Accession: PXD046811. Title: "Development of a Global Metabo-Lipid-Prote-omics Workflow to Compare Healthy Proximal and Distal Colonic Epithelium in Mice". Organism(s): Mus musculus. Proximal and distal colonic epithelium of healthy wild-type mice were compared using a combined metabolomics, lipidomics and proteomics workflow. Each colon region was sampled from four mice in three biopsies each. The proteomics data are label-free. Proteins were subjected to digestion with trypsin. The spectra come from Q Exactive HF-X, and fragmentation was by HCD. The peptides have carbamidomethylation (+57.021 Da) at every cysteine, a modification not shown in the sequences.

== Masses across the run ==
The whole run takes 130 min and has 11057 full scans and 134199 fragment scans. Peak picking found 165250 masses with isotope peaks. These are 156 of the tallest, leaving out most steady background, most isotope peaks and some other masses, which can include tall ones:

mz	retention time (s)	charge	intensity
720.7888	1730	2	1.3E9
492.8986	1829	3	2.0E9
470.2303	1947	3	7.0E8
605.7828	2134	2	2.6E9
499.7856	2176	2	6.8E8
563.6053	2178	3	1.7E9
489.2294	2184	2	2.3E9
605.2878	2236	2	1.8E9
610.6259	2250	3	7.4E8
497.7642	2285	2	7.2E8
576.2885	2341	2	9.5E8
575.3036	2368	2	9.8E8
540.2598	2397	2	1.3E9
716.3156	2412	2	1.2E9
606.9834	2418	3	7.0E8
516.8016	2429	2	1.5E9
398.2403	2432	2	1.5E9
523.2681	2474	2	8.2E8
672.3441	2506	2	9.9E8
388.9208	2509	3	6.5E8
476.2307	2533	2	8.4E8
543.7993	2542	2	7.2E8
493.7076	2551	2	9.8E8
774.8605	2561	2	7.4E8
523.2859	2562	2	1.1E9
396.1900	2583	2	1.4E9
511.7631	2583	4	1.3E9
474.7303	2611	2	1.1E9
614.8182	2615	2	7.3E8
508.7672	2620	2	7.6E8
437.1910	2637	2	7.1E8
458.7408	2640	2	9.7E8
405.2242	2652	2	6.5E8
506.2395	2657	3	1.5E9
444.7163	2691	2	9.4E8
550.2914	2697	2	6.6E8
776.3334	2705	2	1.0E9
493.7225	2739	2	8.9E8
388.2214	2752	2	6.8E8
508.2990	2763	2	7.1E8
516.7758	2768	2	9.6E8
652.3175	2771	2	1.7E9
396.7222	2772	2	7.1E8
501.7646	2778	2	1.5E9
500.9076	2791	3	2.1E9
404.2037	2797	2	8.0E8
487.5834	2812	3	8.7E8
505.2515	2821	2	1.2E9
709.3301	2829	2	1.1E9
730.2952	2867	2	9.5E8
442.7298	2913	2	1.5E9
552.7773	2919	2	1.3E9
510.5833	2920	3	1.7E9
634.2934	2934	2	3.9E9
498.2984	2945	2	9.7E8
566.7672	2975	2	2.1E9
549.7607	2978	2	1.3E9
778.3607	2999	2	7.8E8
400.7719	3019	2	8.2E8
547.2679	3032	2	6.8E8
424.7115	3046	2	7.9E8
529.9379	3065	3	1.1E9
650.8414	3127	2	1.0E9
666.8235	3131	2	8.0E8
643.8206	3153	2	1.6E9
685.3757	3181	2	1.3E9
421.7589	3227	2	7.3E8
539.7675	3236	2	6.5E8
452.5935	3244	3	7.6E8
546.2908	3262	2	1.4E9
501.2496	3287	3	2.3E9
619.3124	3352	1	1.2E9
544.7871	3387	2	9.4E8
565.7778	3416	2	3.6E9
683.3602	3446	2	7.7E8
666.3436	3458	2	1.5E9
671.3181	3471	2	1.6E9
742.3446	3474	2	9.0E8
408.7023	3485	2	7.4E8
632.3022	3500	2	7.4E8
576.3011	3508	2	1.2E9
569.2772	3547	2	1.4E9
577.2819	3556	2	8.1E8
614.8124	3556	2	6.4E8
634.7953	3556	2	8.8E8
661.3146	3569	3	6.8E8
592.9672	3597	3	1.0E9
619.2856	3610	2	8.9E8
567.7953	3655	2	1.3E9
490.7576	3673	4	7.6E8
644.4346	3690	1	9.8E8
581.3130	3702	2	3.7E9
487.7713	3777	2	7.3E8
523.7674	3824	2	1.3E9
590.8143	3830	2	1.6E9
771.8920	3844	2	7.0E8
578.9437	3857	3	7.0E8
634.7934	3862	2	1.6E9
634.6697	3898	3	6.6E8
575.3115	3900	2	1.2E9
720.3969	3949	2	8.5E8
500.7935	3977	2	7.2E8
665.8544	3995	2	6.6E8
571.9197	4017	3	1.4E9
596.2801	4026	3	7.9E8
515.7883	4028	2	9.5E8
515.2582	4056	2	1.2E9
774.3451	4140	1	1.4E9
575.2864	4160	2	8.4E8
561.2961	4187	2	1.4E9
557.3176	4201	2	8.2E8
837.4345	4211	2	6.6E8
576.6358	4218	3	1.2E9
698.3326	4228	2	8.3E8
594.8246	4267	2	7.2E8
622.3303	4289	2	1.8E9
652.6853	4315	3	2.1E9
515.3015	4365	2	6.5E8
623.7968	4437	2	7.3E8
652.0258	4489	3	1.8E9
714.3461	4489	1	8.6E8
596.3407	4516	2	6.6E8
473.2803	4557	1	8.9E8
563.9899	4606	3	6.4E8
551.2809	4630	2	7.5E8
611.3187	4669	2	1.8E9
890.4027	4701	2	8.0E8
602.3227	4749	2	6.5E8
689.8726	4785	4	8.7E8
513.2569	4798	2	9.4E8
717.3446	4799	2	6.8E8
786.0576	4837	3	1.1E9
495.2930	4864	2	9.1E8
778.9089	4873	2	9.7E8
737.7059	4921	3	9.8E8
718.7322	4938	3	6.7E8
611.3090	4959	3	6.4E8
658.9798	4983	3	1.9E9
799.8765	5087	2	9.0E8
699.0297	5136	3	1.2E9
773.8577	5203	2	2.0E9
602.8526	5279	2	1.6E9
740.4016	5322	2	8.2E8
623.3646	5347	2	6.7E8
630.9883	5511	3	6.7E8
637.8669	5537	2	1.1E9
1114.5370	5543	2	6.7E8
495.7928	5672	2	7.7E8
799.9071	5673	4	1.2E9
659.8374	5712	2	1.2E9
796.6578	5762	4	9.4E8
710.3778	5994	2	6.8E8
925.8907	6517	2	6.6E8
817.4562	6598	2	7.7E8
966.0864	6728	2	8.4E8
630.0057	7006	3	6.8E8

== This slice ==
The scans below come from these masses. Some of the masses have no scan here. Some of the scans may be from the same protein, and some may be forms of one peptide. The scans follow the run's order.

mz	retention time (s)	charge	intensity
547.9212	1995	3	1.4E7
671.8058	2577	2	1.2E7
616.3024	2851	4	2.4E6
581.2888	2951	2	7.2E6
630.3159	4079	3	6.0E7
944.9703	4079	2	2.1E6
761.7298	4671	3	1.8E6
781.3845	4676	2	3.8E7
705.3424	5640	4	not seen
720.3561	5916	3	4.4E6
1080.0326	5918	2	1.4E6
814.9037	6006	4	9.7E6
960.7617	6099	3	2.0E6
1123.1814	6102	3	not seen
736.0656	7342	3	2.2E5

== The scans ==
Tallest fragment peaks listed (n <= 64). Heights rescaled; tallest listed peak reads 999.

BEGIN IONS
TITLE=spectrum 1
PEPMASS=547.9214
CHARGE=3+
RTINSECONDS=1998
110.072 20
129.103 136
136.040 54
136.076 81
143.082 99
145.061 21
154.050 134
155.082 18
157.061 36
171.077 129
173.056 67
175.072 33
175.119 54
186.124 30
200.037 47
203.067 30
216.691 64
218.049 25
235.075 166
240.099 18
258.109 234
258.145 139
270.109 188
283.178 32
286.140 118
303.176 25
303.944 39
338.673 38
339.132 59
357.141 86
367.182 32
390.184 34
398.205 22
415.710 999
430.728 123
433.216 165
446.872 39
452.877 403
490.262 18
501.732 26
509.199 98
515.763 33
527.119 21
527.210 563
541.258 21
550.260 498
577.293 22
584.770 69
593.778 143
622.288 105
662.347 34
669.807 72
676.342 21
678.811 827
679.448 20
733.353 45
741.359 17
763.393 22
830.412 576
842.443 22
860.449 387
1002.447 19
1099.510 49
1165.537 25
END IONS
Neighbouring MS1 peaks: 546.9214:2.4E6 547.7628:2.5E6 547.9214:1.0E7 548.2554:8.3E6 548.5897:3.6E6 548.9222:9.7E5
Labelled peaks:
* 175.119 = y1
* 433.216 = y5
* 676.342 = y7
* 338.673 = y7²⁺
* 733.353 = y8
* 367.182 = y8²⁺
* 830.412 = y9
* 415.710 = y9²⁺
* 501.732 = y11²⁺
* 1099.510 = y12
* 550.260 = y12²⁺
* 593.778 = y13²⁺
* 622.288 = y14²⁺
* 678.811 = y15²⁺
* 452.877 = y15³⁺
* 173.056 = b2
* 286.140 = b3
* 541.258 = y12-H2O²⁺
* 584.770 = y13-H2O²⁺
* 669.807 = y15-H2O²⁺
* 145.061 = a2
* 258.145 = a3
* 143.082 = internal-P(ox)G-CO
* 155.082 = internal-PG
* 171.077 = internal-P(ox)G
* 186.124 = internal-GK
* 240.099 = internal-P(ox)GS-H2O
* 258.109 = internal-P(ox)GS
* 270.109 = internal-PGD
* 283.178 = internal-PGK
* 357.141 = internal-SPGD
* 398.205 = internal-DPGK
* 527.210 = internal-P(ox)GSPGD
Possible peptides: {"DGIP(ox)GSPGDPGKDGGSGR": "75%", "anything else": "25%"}
From: Collagen alpha-3(VI) chain (Col6a3, E9PWQ3), if the peptide is right

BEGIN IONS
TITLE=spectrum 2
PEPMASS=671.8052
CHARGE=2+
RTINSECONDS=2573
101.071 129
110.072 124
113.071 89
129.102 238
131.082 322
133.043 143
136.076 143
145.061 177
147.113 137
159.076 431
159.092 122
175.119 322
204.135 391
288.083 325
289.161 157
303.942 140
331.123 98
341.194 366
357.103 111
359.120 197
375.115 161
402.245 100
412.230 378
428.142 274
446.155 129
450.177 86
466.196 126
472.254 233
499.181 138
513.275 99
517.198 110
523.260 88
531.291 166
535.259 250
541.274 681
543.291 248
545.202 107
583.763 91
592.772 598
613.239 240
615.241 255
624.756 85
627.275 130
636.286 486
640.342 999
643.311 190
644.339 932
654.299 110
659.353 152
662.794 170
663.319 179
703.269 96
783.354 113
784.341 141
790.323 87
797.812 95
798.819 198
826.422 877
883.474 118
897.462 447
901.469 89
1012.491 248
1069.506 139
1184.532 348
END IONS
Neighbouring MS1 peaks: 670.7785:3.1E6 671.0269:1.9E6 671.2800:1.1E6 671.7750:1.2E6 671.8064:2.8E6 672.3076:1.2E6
Labelled peaks: none
Possible peptides: no confident match

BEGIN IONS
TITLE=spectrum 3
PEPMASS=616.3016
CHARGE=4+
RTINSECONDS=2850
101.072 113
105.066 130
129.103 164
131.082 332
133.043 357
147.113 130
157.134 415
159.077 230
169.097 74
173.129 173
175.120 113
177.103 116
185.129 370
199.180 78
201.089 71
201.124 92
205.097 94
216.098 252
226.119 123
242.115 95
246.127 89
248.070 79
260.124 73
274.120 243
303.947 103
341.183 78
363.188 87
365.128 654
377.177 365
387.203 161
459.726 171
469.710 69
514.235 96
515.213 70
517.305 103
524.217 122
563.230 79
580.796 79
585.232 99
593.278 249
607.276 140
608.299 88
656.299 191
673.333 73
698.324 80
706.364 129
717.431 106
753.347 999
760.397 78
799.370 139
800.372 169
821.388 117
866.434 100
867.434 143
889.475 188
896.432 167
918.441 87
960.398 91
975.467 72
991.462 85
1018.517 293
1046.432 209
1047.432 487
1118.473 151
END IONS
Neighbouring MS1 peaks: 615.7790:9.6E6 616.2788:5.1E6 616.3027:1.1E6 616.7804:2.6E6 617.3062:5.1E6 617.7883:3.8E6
Labelled peaks:
* 147.113 = y1
* 363.188 = y3
* 593.278 = y5
* 706.364 = y6
* 821.388 = y7
* 918.441 = y8
* 459.726 = y8²⁺
* 975.467 = y9
* 896.432 = y17²⁺
* 159.077 = b2
* 260.124 = b3
* 129.103 = y1-H2O
* 242.115 = b3-H2O
* 341.183 = b4-H2O
* 131.082 = a2
* 216.098 = internal-SAG
* 226.119 = internal-AGP
* 101.072 = imm Q
Possible peptides: {"SATVSPQPSHHSLSAGPDLTESEK": "90%"}
From: C-Cbl associated protein (Sorbs1, A0A1L7NR63)
Probably co-isolated: GFCLPPHCSR (2+), giving y1 175.120, b2 205.097, b3 365.128, y5 656.299, y6 753.347, y7 866.434

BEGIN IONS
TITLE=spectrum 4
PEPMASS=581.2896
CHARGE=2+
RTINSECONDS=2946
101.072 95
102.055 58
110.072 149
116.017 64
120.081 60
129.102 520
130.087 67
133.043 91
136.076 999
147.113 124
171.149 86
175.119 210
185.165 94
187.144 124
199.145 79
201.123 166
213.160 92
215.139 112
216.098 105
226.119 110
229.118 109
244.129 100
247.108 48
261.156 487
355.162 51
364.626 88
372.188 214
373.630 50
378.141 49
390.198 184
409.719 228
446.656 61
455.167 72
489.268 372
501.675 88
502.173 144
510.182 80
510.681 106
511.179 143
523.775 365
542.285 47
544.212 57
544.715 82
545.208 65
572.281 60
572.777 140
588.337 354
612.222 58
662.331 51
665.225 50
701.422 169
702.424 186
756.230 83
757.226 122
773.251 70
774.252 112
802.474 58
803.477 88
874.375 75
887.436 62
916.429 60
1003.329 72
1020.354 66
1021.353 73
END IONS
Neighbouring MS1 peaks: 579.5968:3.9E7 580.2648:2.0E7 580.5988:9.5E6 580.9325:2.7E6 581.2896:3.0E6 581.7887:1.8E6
Labelled peaks:
* 175.119 = y1
* 662.331 = y5
* 409.719 = y6²⁺
* 523.775 = y8²⁺
* 229.118 = b2
* 874.375 = b7
* 916.429 = y7-NH3
* 201.123 = a2
* 572.281 = precursor-H2O²⁺
* 572.777 = precursor-NH3²⁺
* 102.055 = imm E
Possible peptides: {"DLDRMENIR": "99%"}
From: Acylamino-acid-releasing enzyme (Apeh, Q8R146)

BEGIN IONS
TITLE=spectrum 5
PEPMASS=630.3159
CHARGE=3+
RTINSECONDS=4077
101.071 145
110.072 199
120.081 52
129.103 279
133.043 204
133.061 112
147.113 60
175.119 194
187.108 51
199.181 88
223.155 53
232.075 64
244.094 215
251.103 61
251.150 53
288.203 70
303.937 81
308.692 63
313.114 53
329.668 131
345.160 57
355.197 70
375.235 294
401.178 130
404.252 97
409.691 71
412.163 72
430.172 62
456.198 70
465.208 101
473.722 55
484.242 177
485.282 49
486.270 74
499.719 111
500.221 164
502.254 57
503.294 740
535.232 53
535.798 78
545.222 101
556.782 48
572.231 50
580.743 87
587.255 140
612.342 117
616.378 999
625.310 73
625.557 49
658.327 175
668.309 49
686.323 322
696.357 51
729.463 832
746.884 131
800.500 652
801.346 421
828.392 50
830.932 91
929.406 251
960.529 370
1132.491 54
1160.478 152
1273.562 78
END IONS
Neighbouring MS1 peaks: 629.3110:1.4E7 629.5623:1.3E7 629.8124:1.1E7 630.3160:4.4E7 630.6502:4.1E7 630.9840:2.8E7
Labelled peaks:
* 175.119 = y1
* 288.203 = y2
* 375.235 = y3
* 503.294 = y4
* 616.378 = y5
* 308.692 = y5²⁺
* 729.463 = y6
* 800.500 = y7
* 960.529 = y8
* 500.221 = b5
* 587.255 = b6
* 686.323 = b7
* 801.346 = b8
* 401.178 = b8²⁺
* 929.406 = b9
* 465.208 = b9²⁺
* 545.222 = b10²⁺
* 1160.478 = b11
* 580.743 = b11²⁺
* 1273.562 = b12
* 485.282 = y4-H2O
* 486.270 = y4-NH3
* 535.798 = y9-H2O²⁺
* 668.309 = b7-H2O
* 456.198 = b9-H2O²⁺
* 572.231 = b11-NH3²⁺
* 658.327 = a7
* 187.108 = internal-SV
* 232.075 = internal-CA
* 244.094 = internal-DQ
* 345.160 = internal-CAL
* 101.071 = imm Q
* 133.043 = imm C(cam)
Possible peptides: {"GNRGDSVDQCALIQSIR": "99%"}
From: Collagen alpha-3(VI) chain (Col6a3, E9PWQ3)

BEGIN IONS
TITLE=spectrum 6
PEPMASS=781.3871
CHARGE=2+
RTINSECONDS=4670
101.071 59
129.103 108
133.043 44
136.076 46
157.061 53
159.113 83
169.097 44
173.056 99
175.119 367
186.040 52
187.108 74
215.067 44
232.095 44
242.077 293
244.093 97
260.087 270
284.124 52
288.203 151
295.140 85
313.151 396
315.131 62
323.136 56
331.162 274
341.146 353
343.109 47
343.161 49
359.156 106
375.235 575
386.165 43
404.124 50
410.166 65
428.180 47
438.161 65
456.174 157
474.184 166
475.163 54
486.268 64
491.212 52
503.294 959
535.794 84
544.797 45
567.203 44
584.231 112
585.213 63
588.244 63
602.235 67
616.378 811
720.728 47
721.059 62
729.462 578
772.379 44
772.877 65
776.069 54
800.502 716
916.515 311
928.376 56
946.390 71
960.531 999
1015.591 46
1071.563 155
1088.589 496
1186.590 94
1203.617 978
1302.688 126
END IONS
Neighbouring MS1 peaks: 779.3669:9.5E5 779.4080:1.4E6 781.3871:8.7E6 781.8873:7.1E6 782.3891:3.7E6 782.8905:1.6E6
Relative to scan 5, this peptide measures about 327.17 Da lighter. The peaks in common include scan 5's y1, y2, y3, y4, y5, y6, y7 and y8. Moved by the same mass: that scan's b5 to 173.056 (b2 here), b6 to 260.087 (b3 here), b7 to 359.156 (b4 here), b8 to 474.184 (b5 here), b12 to 946.390 (b9 here).
Labelled peaks:
* 175.119 = y1
* 288.203 = y2
* 375.235 = y3
* 503.294 = y4
* 616.378 = y5
* 729.462 = y6
* 800.502 = y7
* 960.531 = y8
* 1088.589 = y9
* 544.797 = y9²⁺
* 1203.617 = y10
* 1302.688 = y11
* 173.056 = b2
* 260.087 = b3
* 359.156 = b4
* 474.184 = b5
* 946.390 = b9
* 486.268 = y4-NH3
* 1071.563 = y9-NH3
* 535.794 = y9-H2O²⁺
* 1186.590 = y10-NH3
* 242.077 = b3-H2O
* 341.146 = b4-H2O
* 456.174 = b5-H2O
* 584.231 = b6-H2O
* 585.213 = b6-NH3
* 928.376 = b9-H2O
* 232.095 = a3
* 331.162 = a4
* 772.379 = precursor-H2O²⁺
* 772.877 = precursor-NH3²⁺
* 159.113 = internal-SV-CO
* 169.097 = internal-SV-H2O
* 187.108 = internal-SV
* 244.093 = internal-DQ
* 343.161 = internal-VDQ
* 404.124 = internal-DQC
* 475.163 = internal-DQCA
* 101.071 = imm Q
* 133.043 = imm C(cam)
Possible peptides: {"GDSVDQCALIQSIR": "99%"}
From: Collagen alpha-3(VI) chain (Col6a3, E9PWQ3)

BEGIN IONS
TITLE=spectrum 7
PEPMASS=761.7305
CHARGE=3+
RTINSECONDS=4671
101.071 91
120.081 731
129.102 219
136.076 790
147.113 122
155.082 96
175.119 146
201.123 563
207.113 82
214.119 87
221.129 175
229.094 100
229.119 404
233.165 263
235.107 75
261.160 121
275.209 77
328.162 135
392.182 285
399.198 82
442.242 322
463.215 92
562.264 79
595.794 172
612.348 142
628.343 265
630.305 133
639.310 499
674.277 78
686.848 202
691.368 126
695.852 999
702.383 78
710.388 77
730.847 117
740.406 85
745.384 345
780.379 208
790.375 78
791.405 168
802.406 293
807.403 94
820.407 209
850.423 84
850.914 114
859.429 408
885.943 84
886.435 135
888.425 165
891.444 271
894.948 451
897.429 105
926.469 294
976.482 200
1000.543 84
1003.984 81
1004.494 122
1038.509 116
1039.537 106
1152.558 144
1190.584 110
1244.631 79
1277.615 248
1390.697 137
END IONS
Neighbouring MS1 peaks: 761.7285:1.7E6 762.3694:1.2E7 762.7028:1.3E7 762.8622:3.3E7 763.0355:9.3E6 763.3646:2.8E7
Labelled peaks:
* 175.119 = y1
* 442.242 = y4
* 612.348 = y6
* 740.406 = y7
* 926.469 = y9
* 710.388 = y14²⁺
* 807.403 = b9
* 1244.631 = b14
* 790.375 = b9-NH3
* 101.071 = imm Q
Possible peptides: {"GSQGPP(ox)GPIGPP(ox)GLIGEQGIP(ox)GPR": "30%", "anything else": "70%"}
From: Collagen alpha-3(VI) chain (Col6a3, E9PWQ3), if the peptide is right

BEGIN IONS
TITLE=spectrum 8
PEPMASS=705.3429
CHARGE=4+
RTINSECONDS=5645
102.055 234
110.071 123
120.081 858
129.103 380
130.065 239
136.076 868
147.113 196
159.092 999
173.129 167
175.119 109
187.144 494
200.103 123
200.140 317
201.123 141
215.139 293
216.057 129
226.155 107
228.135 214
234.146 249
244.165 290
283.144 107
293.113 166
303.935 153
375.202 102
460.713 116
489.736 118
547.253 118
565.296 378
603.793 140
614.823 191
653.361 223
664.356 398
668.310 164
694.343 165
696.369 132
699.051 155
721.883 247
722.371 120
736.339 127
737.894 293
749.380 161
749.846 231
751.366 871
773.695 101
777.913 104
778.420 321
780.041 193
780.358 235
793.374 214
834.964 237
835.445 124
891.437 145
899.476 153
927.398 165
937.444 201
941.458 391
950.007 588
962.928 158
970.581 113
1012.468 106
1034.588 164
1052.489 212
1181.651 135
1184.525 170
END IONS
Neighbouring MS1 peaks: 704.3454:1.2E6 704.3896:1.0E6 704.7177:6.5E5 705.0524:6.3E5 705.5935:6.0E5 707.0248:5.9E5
Labelled peaks:
* 147.113 = y1
* 234.146 = y2
* 565.296 = y5
* 694.343 = y6
* 751.366 = y7
* 937.444 = y8
* 1052.489 = y9
* 226.155 = b2
* 653.361 = b6
* 614.823 = b11²⁺
* 664.356 = b12²⁺
* 737.894 = b13²⁺
* 941.458 = b16²⁺
* 129.103 = y1-H2O
* 460.713 = y8-NH3²⁺
* 200.103 = internal-QA
* 293.113 = internal-YE
* 375.202 = internal-QFV
* 102.055 = imm E
* 120.081 = imm F
* 136.076 = imm Y
* 159.092 = imm W
Possible peptides: {"KPDQAIKGDQFVFYEDWGETMVSK": "99%"}
From: Acylamino-acid-releasing enzyme (Apeh, Q8R146)

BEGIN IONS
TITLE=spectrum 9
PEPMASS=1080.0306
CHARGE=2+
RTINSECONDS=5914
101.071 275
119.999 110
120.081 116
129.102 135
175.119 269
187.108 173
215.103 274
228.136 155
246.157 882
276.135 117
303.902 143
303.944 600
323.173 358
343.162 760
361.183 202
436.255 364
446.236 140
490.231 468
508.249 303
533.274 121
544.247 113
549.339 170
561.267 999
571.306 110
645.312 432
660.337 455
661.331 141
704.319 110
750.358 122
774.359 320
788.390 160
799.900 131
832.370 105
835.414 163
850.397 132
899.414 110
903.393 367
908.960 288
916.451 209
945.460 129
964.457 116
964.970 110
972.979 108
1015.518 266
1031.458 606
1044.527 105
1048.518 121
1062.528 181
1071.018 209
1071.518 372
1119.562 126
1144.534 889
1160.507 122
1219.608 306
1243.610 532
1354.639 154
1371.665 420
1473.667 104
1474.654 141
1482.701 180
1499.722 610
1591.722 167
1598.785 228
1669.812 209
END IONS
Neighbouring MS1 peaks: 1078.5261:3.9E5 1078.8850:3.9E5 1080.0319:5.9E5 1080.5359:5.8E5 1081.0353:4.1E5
Labelled peaks:
* 175.119 = y1
* 246.157 = y2
* 361.183 = y3
* 508.249 = y4
* 645.312 = y5
* 774.359 = y6
* 903.393 = y7
* 1031.458 = y8
* 1144.534 = y9
* 1243.610 = y10
* 1371.665 = y11
* 1499.722 = y12
* 750.358 = y12²⁺
* 1598.785 = y13
* 799.900 = y13²⁺
* 1669.812 = y14
* 835.414 = y14²⁺
* 908.960 = y15²⁺
* 972.979 = y16²⁺
* 215.103 = b2
* 343.162 = b3
* 490.231 = b4
* 561.267 = b5
* 660.337 = b6
* 788.390 = b7
* 916.451 = b8
* 1015.518 = b9
* 1354.639 = y11-NH3
* 1482.701 = y12-NH3
* 964.457 = y16-NH3²⁺
* 544.247 = b5-NH3
* 899.414 = b8-NH3
* 187.108 = a2
* 533.274 = a5
* 1071.018 = precursor-H2O²⁺
* 1071.518 = precursor-NH3²⁺
* 228.136 = internal-VQ
* 276.135 = internal-QF
* 446.236 = internal-VQFA
* 101.071 = imm Q
* 120.081 = imm F
Possible peptides: {"DVQFAVQQVLQEEHFDAR": "99%"}
From: Acylamino-acid-releasing enzyme (Apeh, Q8R146)

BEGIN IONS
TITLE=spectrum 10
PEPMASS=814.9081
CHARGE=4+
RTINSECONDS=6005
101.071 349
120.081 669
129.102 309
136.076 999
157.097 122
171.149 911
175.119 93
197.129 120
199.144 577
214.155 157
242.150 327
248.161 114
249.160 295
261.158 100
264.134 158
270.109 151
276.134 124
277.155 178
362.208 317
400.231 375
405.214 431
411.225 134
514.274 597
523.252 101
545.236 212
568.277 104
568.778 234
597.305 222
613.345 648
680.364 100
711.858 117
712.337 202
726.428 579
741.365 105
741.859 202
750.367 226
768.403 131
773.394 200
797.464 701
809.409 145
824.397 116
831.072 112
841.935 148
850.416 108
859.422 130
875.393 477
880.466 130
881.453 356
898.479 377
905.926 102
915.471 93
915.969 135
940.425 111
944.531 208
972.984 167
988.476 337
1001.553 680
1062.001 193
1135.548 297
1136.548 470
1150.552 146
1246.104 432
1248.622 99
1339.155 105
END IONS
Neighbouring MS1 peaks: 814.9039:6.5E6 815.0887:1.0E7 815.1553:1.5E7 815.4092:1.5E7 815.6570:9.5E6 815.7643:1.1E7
Labelled peaks:
* 248.161 = y2
* 411.225 = y3
* 597.305 = y4
* 712.337 = y5
* 875.393 = y6
* 988.476 = y7
* 1135.548 = y8
* 568.277 = y8²⁺
* 1248.622 = y9
* 1062.001 = y16²⁺
* 1246.104 = y20²⁺
* 831.072 = y20³⁺
* 199.144 = b2
* 362.208 = b3
* 129.102 = y1-H2O
* 171.149 = a2
* 405.214 = internal-YLQ
* 101.071 = imm Q
* 120.081 = imm F
* 136.076 = imm Y
Possible peptides: {"VVYLQYPSLAPHHQCSQLFLYDWYTK": "90%"}
From: Acylamino-acid-releasing enzyme (Apeh, Q8R146)
Probably co-isolated: QLISTHFAPGDFQGFALVNPQR (3+), giving y1 175.119, b2 242.150, y3 400.231, y4 514.274, y5 613.345, y6 726.428, y7 797.464, b8 898.479, y8 944.531, y9 1001.553

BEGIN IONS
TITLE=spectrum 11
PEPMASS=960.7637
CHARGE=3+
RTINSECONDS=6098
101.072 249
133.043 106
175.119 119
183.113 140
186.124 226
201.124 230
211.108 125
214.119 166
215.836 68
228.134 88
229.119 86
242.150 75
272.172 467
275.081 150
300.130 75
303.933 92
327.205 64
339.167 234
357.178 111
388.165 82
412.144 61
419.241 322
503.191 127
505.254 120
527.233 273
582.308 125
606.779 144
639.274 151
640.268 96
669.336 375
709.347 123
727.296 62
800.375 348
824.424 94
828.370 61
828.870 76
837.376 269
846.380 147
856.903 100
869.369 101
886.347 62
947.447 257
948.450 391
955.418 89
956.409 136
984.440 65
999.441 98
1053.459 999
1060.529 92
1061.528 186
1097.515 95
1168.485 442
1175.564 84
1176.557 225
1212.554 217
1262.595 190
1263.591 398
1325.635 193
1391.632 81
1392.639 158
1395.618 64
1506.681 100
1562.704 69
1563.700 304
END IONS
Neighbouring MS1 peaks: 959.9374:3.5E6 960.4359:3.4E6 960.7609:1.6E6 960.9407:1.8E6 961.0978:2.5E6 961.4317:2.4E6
Labelled peaks:
* 175.119 = y1
* 505.254 = y4
* 709.347 = y6
* 869.369 = y7
* 956.409 = y8
* 1053.459 = y9
* 527.233 = y9²⁺
* 1168.485 = y10
* 1395.618 = y12
* 214.119 = b2
* 327.205 = b3
* 984.440 = b8
* 1097.515 = b9
* 1212.554 = b10
* 606.779 = b10²⁺
* 1325.635 = b11
* 856.903 = b14²⁺
* 186.124 = a2
* 388.165 = internal-ICN
* 503.191 = internal-DICN
* 133.043 = imm C(cam)
Possible peptides: {"NVLTCHVCLDICNIDPSCGFGSWR": "99%"}
From: Collagen alpha-3(VI) chain (Col6a3, E9PWQ3)

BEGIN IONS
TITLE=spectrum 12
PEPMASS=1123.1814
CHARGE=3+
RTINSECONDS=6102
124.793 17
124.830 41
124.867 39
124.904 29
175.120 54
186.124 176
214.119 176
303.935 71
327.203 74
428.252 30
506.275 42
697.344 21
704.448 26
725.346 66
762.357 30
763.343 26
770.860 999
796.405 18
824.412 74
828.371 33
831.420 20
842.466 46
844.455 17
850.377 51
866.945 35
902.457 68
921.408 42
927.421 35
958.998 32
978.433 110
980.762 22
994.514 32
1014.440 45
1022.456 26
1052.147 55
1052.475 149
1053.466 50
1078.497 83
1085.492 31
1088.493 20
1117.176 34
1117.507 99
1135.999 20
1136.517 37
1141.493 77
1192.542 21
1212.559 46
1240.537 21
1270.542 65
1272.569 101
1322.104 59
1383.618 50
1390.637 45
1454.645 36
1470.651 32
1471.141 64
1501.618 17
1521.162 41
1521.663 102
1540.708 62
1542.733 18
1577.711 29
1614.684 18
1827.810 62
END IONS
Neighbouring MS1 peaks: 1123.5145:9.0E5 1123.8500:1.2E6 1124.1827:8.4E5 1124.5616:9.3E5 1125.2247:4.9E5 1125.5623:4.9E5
Relative to scan 11, this peptide measures about 487.25 Da heavier. Recurring here: that scan's b2, b3, b10 and y1. Moved by the same mass, divided by the ion's charge: that scan's y9 to 1540.708 (y13 here), y9²⁺ to 770.860 (y13²⁺ here).
Labelled peaks:
* 175.120 = y1
* 506.275 = y4
* 1540.708 = y13
* 770.860 = y13²⁺
* 828.371 = y14²⁺
* 1078.497 = y18²⁺
* 1135.999 = y19²⁺
* 1192.542 = y20²⁺
* 1272.569 = y21²⁺
* 1322.104 = y22²⁺
* 1390.637 = y23²⁺
* 1470.651 = y24²⁺
* 1521.162 = y25²⁺
* 1577.711 = y26²⁺
* 1052.147 = y26³⁺
* 214.119 = b2
* 327.203 = b3
* 428.252 = b4
* 725.346 = b6
* 824.412 = b7
* 1212.559 = b10
* 1827.810 = b15
* 831.420 = y6-NH3
* 762.357 = y13-NH3²⁺
* 1471.141 = b25-H2O²⁺
* 186.124 = a2
* 697.344 = a6
* 1117.176 = precursor-H2O³⁺
* 1117.507 = precursor-NH3³⁺
* 1052.475 = y26³⁺ isotope
* 1521.663 = y25²⁺ isotope
Possible peptides: {"NVLTCHVCLDICNIDPSCGFGSWRPSFR": "90%"}
From: Collagen alpha-3(VI) chain (Col6a3, E9PWQ3)

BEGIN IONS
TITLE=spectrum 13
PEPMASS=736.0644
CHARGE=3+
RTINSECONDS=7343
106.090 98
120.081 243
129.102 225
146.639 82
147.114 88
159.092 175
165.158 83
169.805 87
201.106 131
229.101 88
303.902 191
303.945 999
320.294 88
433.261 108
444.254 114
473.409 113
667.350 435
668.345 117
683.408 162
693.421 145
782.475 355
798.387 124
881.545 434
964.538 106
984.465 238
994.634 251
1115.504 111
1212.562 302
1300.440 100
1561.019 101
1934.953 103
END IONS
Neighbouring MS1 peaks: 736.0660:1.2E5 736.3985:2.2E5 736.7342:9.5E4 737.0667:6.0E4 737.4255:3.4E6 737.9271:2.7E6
Labelled peaks:
* 147.114 = y1
* 667.350 = y5
* 798.387 = y6
* 984.465 = y7
* 1115.504 = y8
* 1212.562 = y9
* 683.408 = b6
* 782.475 = b7
* 881.545 = b8
* 994.634 = b9
* 129.102 = y1-H2O
* 201.106 = internal-PM-CO
* 229.101 = internal-PM
* 120.081 = imm F
* 159.092 = imm W
Possible peptides: {"KLLQEAVVLPMWMPEFFK": "99%"}
From: Katanin p60 ATPase-containing subunit A1 (Katna1, Q9WV86)

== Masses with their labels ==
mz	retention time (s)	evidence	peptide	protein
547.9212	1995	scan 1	DGIP(ox)GSPGDPGKDGGSGR (uncertain)	Col6a3, if the peptide is right
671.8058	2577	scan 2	unknown	-
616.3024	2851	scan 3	SATVSPQPSHHSLSAGPDLTESEK	Sorbs1
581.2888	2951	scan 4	DLDRMENIR	Apeh
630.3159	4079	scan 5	GNRGDSVDQCALIQSIR	Col6a3
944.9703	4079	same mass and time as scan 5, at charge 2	GNRGDSVDQCALIQSIR	Col6a3
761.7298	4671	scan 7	GSQGPP(ox)GPIGPP(ox)GLIGEQGIP(ox)GPR (only a guess)	Col6a3, if the peptide is right
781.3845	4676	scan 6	GDSVDQCALIQSIR	Col6a3
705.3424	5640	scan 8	KPDQAIKGDQFVFYEDWGETMVSK	Apeh
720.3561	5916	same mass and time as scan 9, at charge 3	DVQFAVQQVLQEEHFDAR	Apeh
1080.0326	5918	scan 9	DVQFAVQQVLQEEHFDAR	Apeh
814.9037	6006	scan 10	VVYLQYPSLAPHHQCSQLFLYDWYTK	Apeh
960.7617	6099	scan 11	NVLTCHVCLDICNIDPSCGFGSWR	Col6a3
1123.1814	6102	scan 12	NVLTCHVCLDICNIDPSCGFGSWRPSFR	Col6a3
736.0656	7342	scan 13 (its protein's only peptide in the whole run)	KLLQEAVVLPMWMPEFFK	Katna1 (rests on one peptide)

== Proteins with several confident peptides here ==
- Scans 4, 8, 9 and 10: 4 peptides of Acylamino-acid-releasing enzyme (Apeh, Q8R146). These scans cover residues 54-62, 196-219, 314-339 and 562-579 of its 732 residues.
- Scans 5, 6, 11 and 12: 4 peptides of Collagen alpha-3(VI) chain (Col6a3, E9PWQ3). These scans cover residues 2365-2381 and 2577-2604 of its 3284 residues. Scans 1 and 7 may belong here too.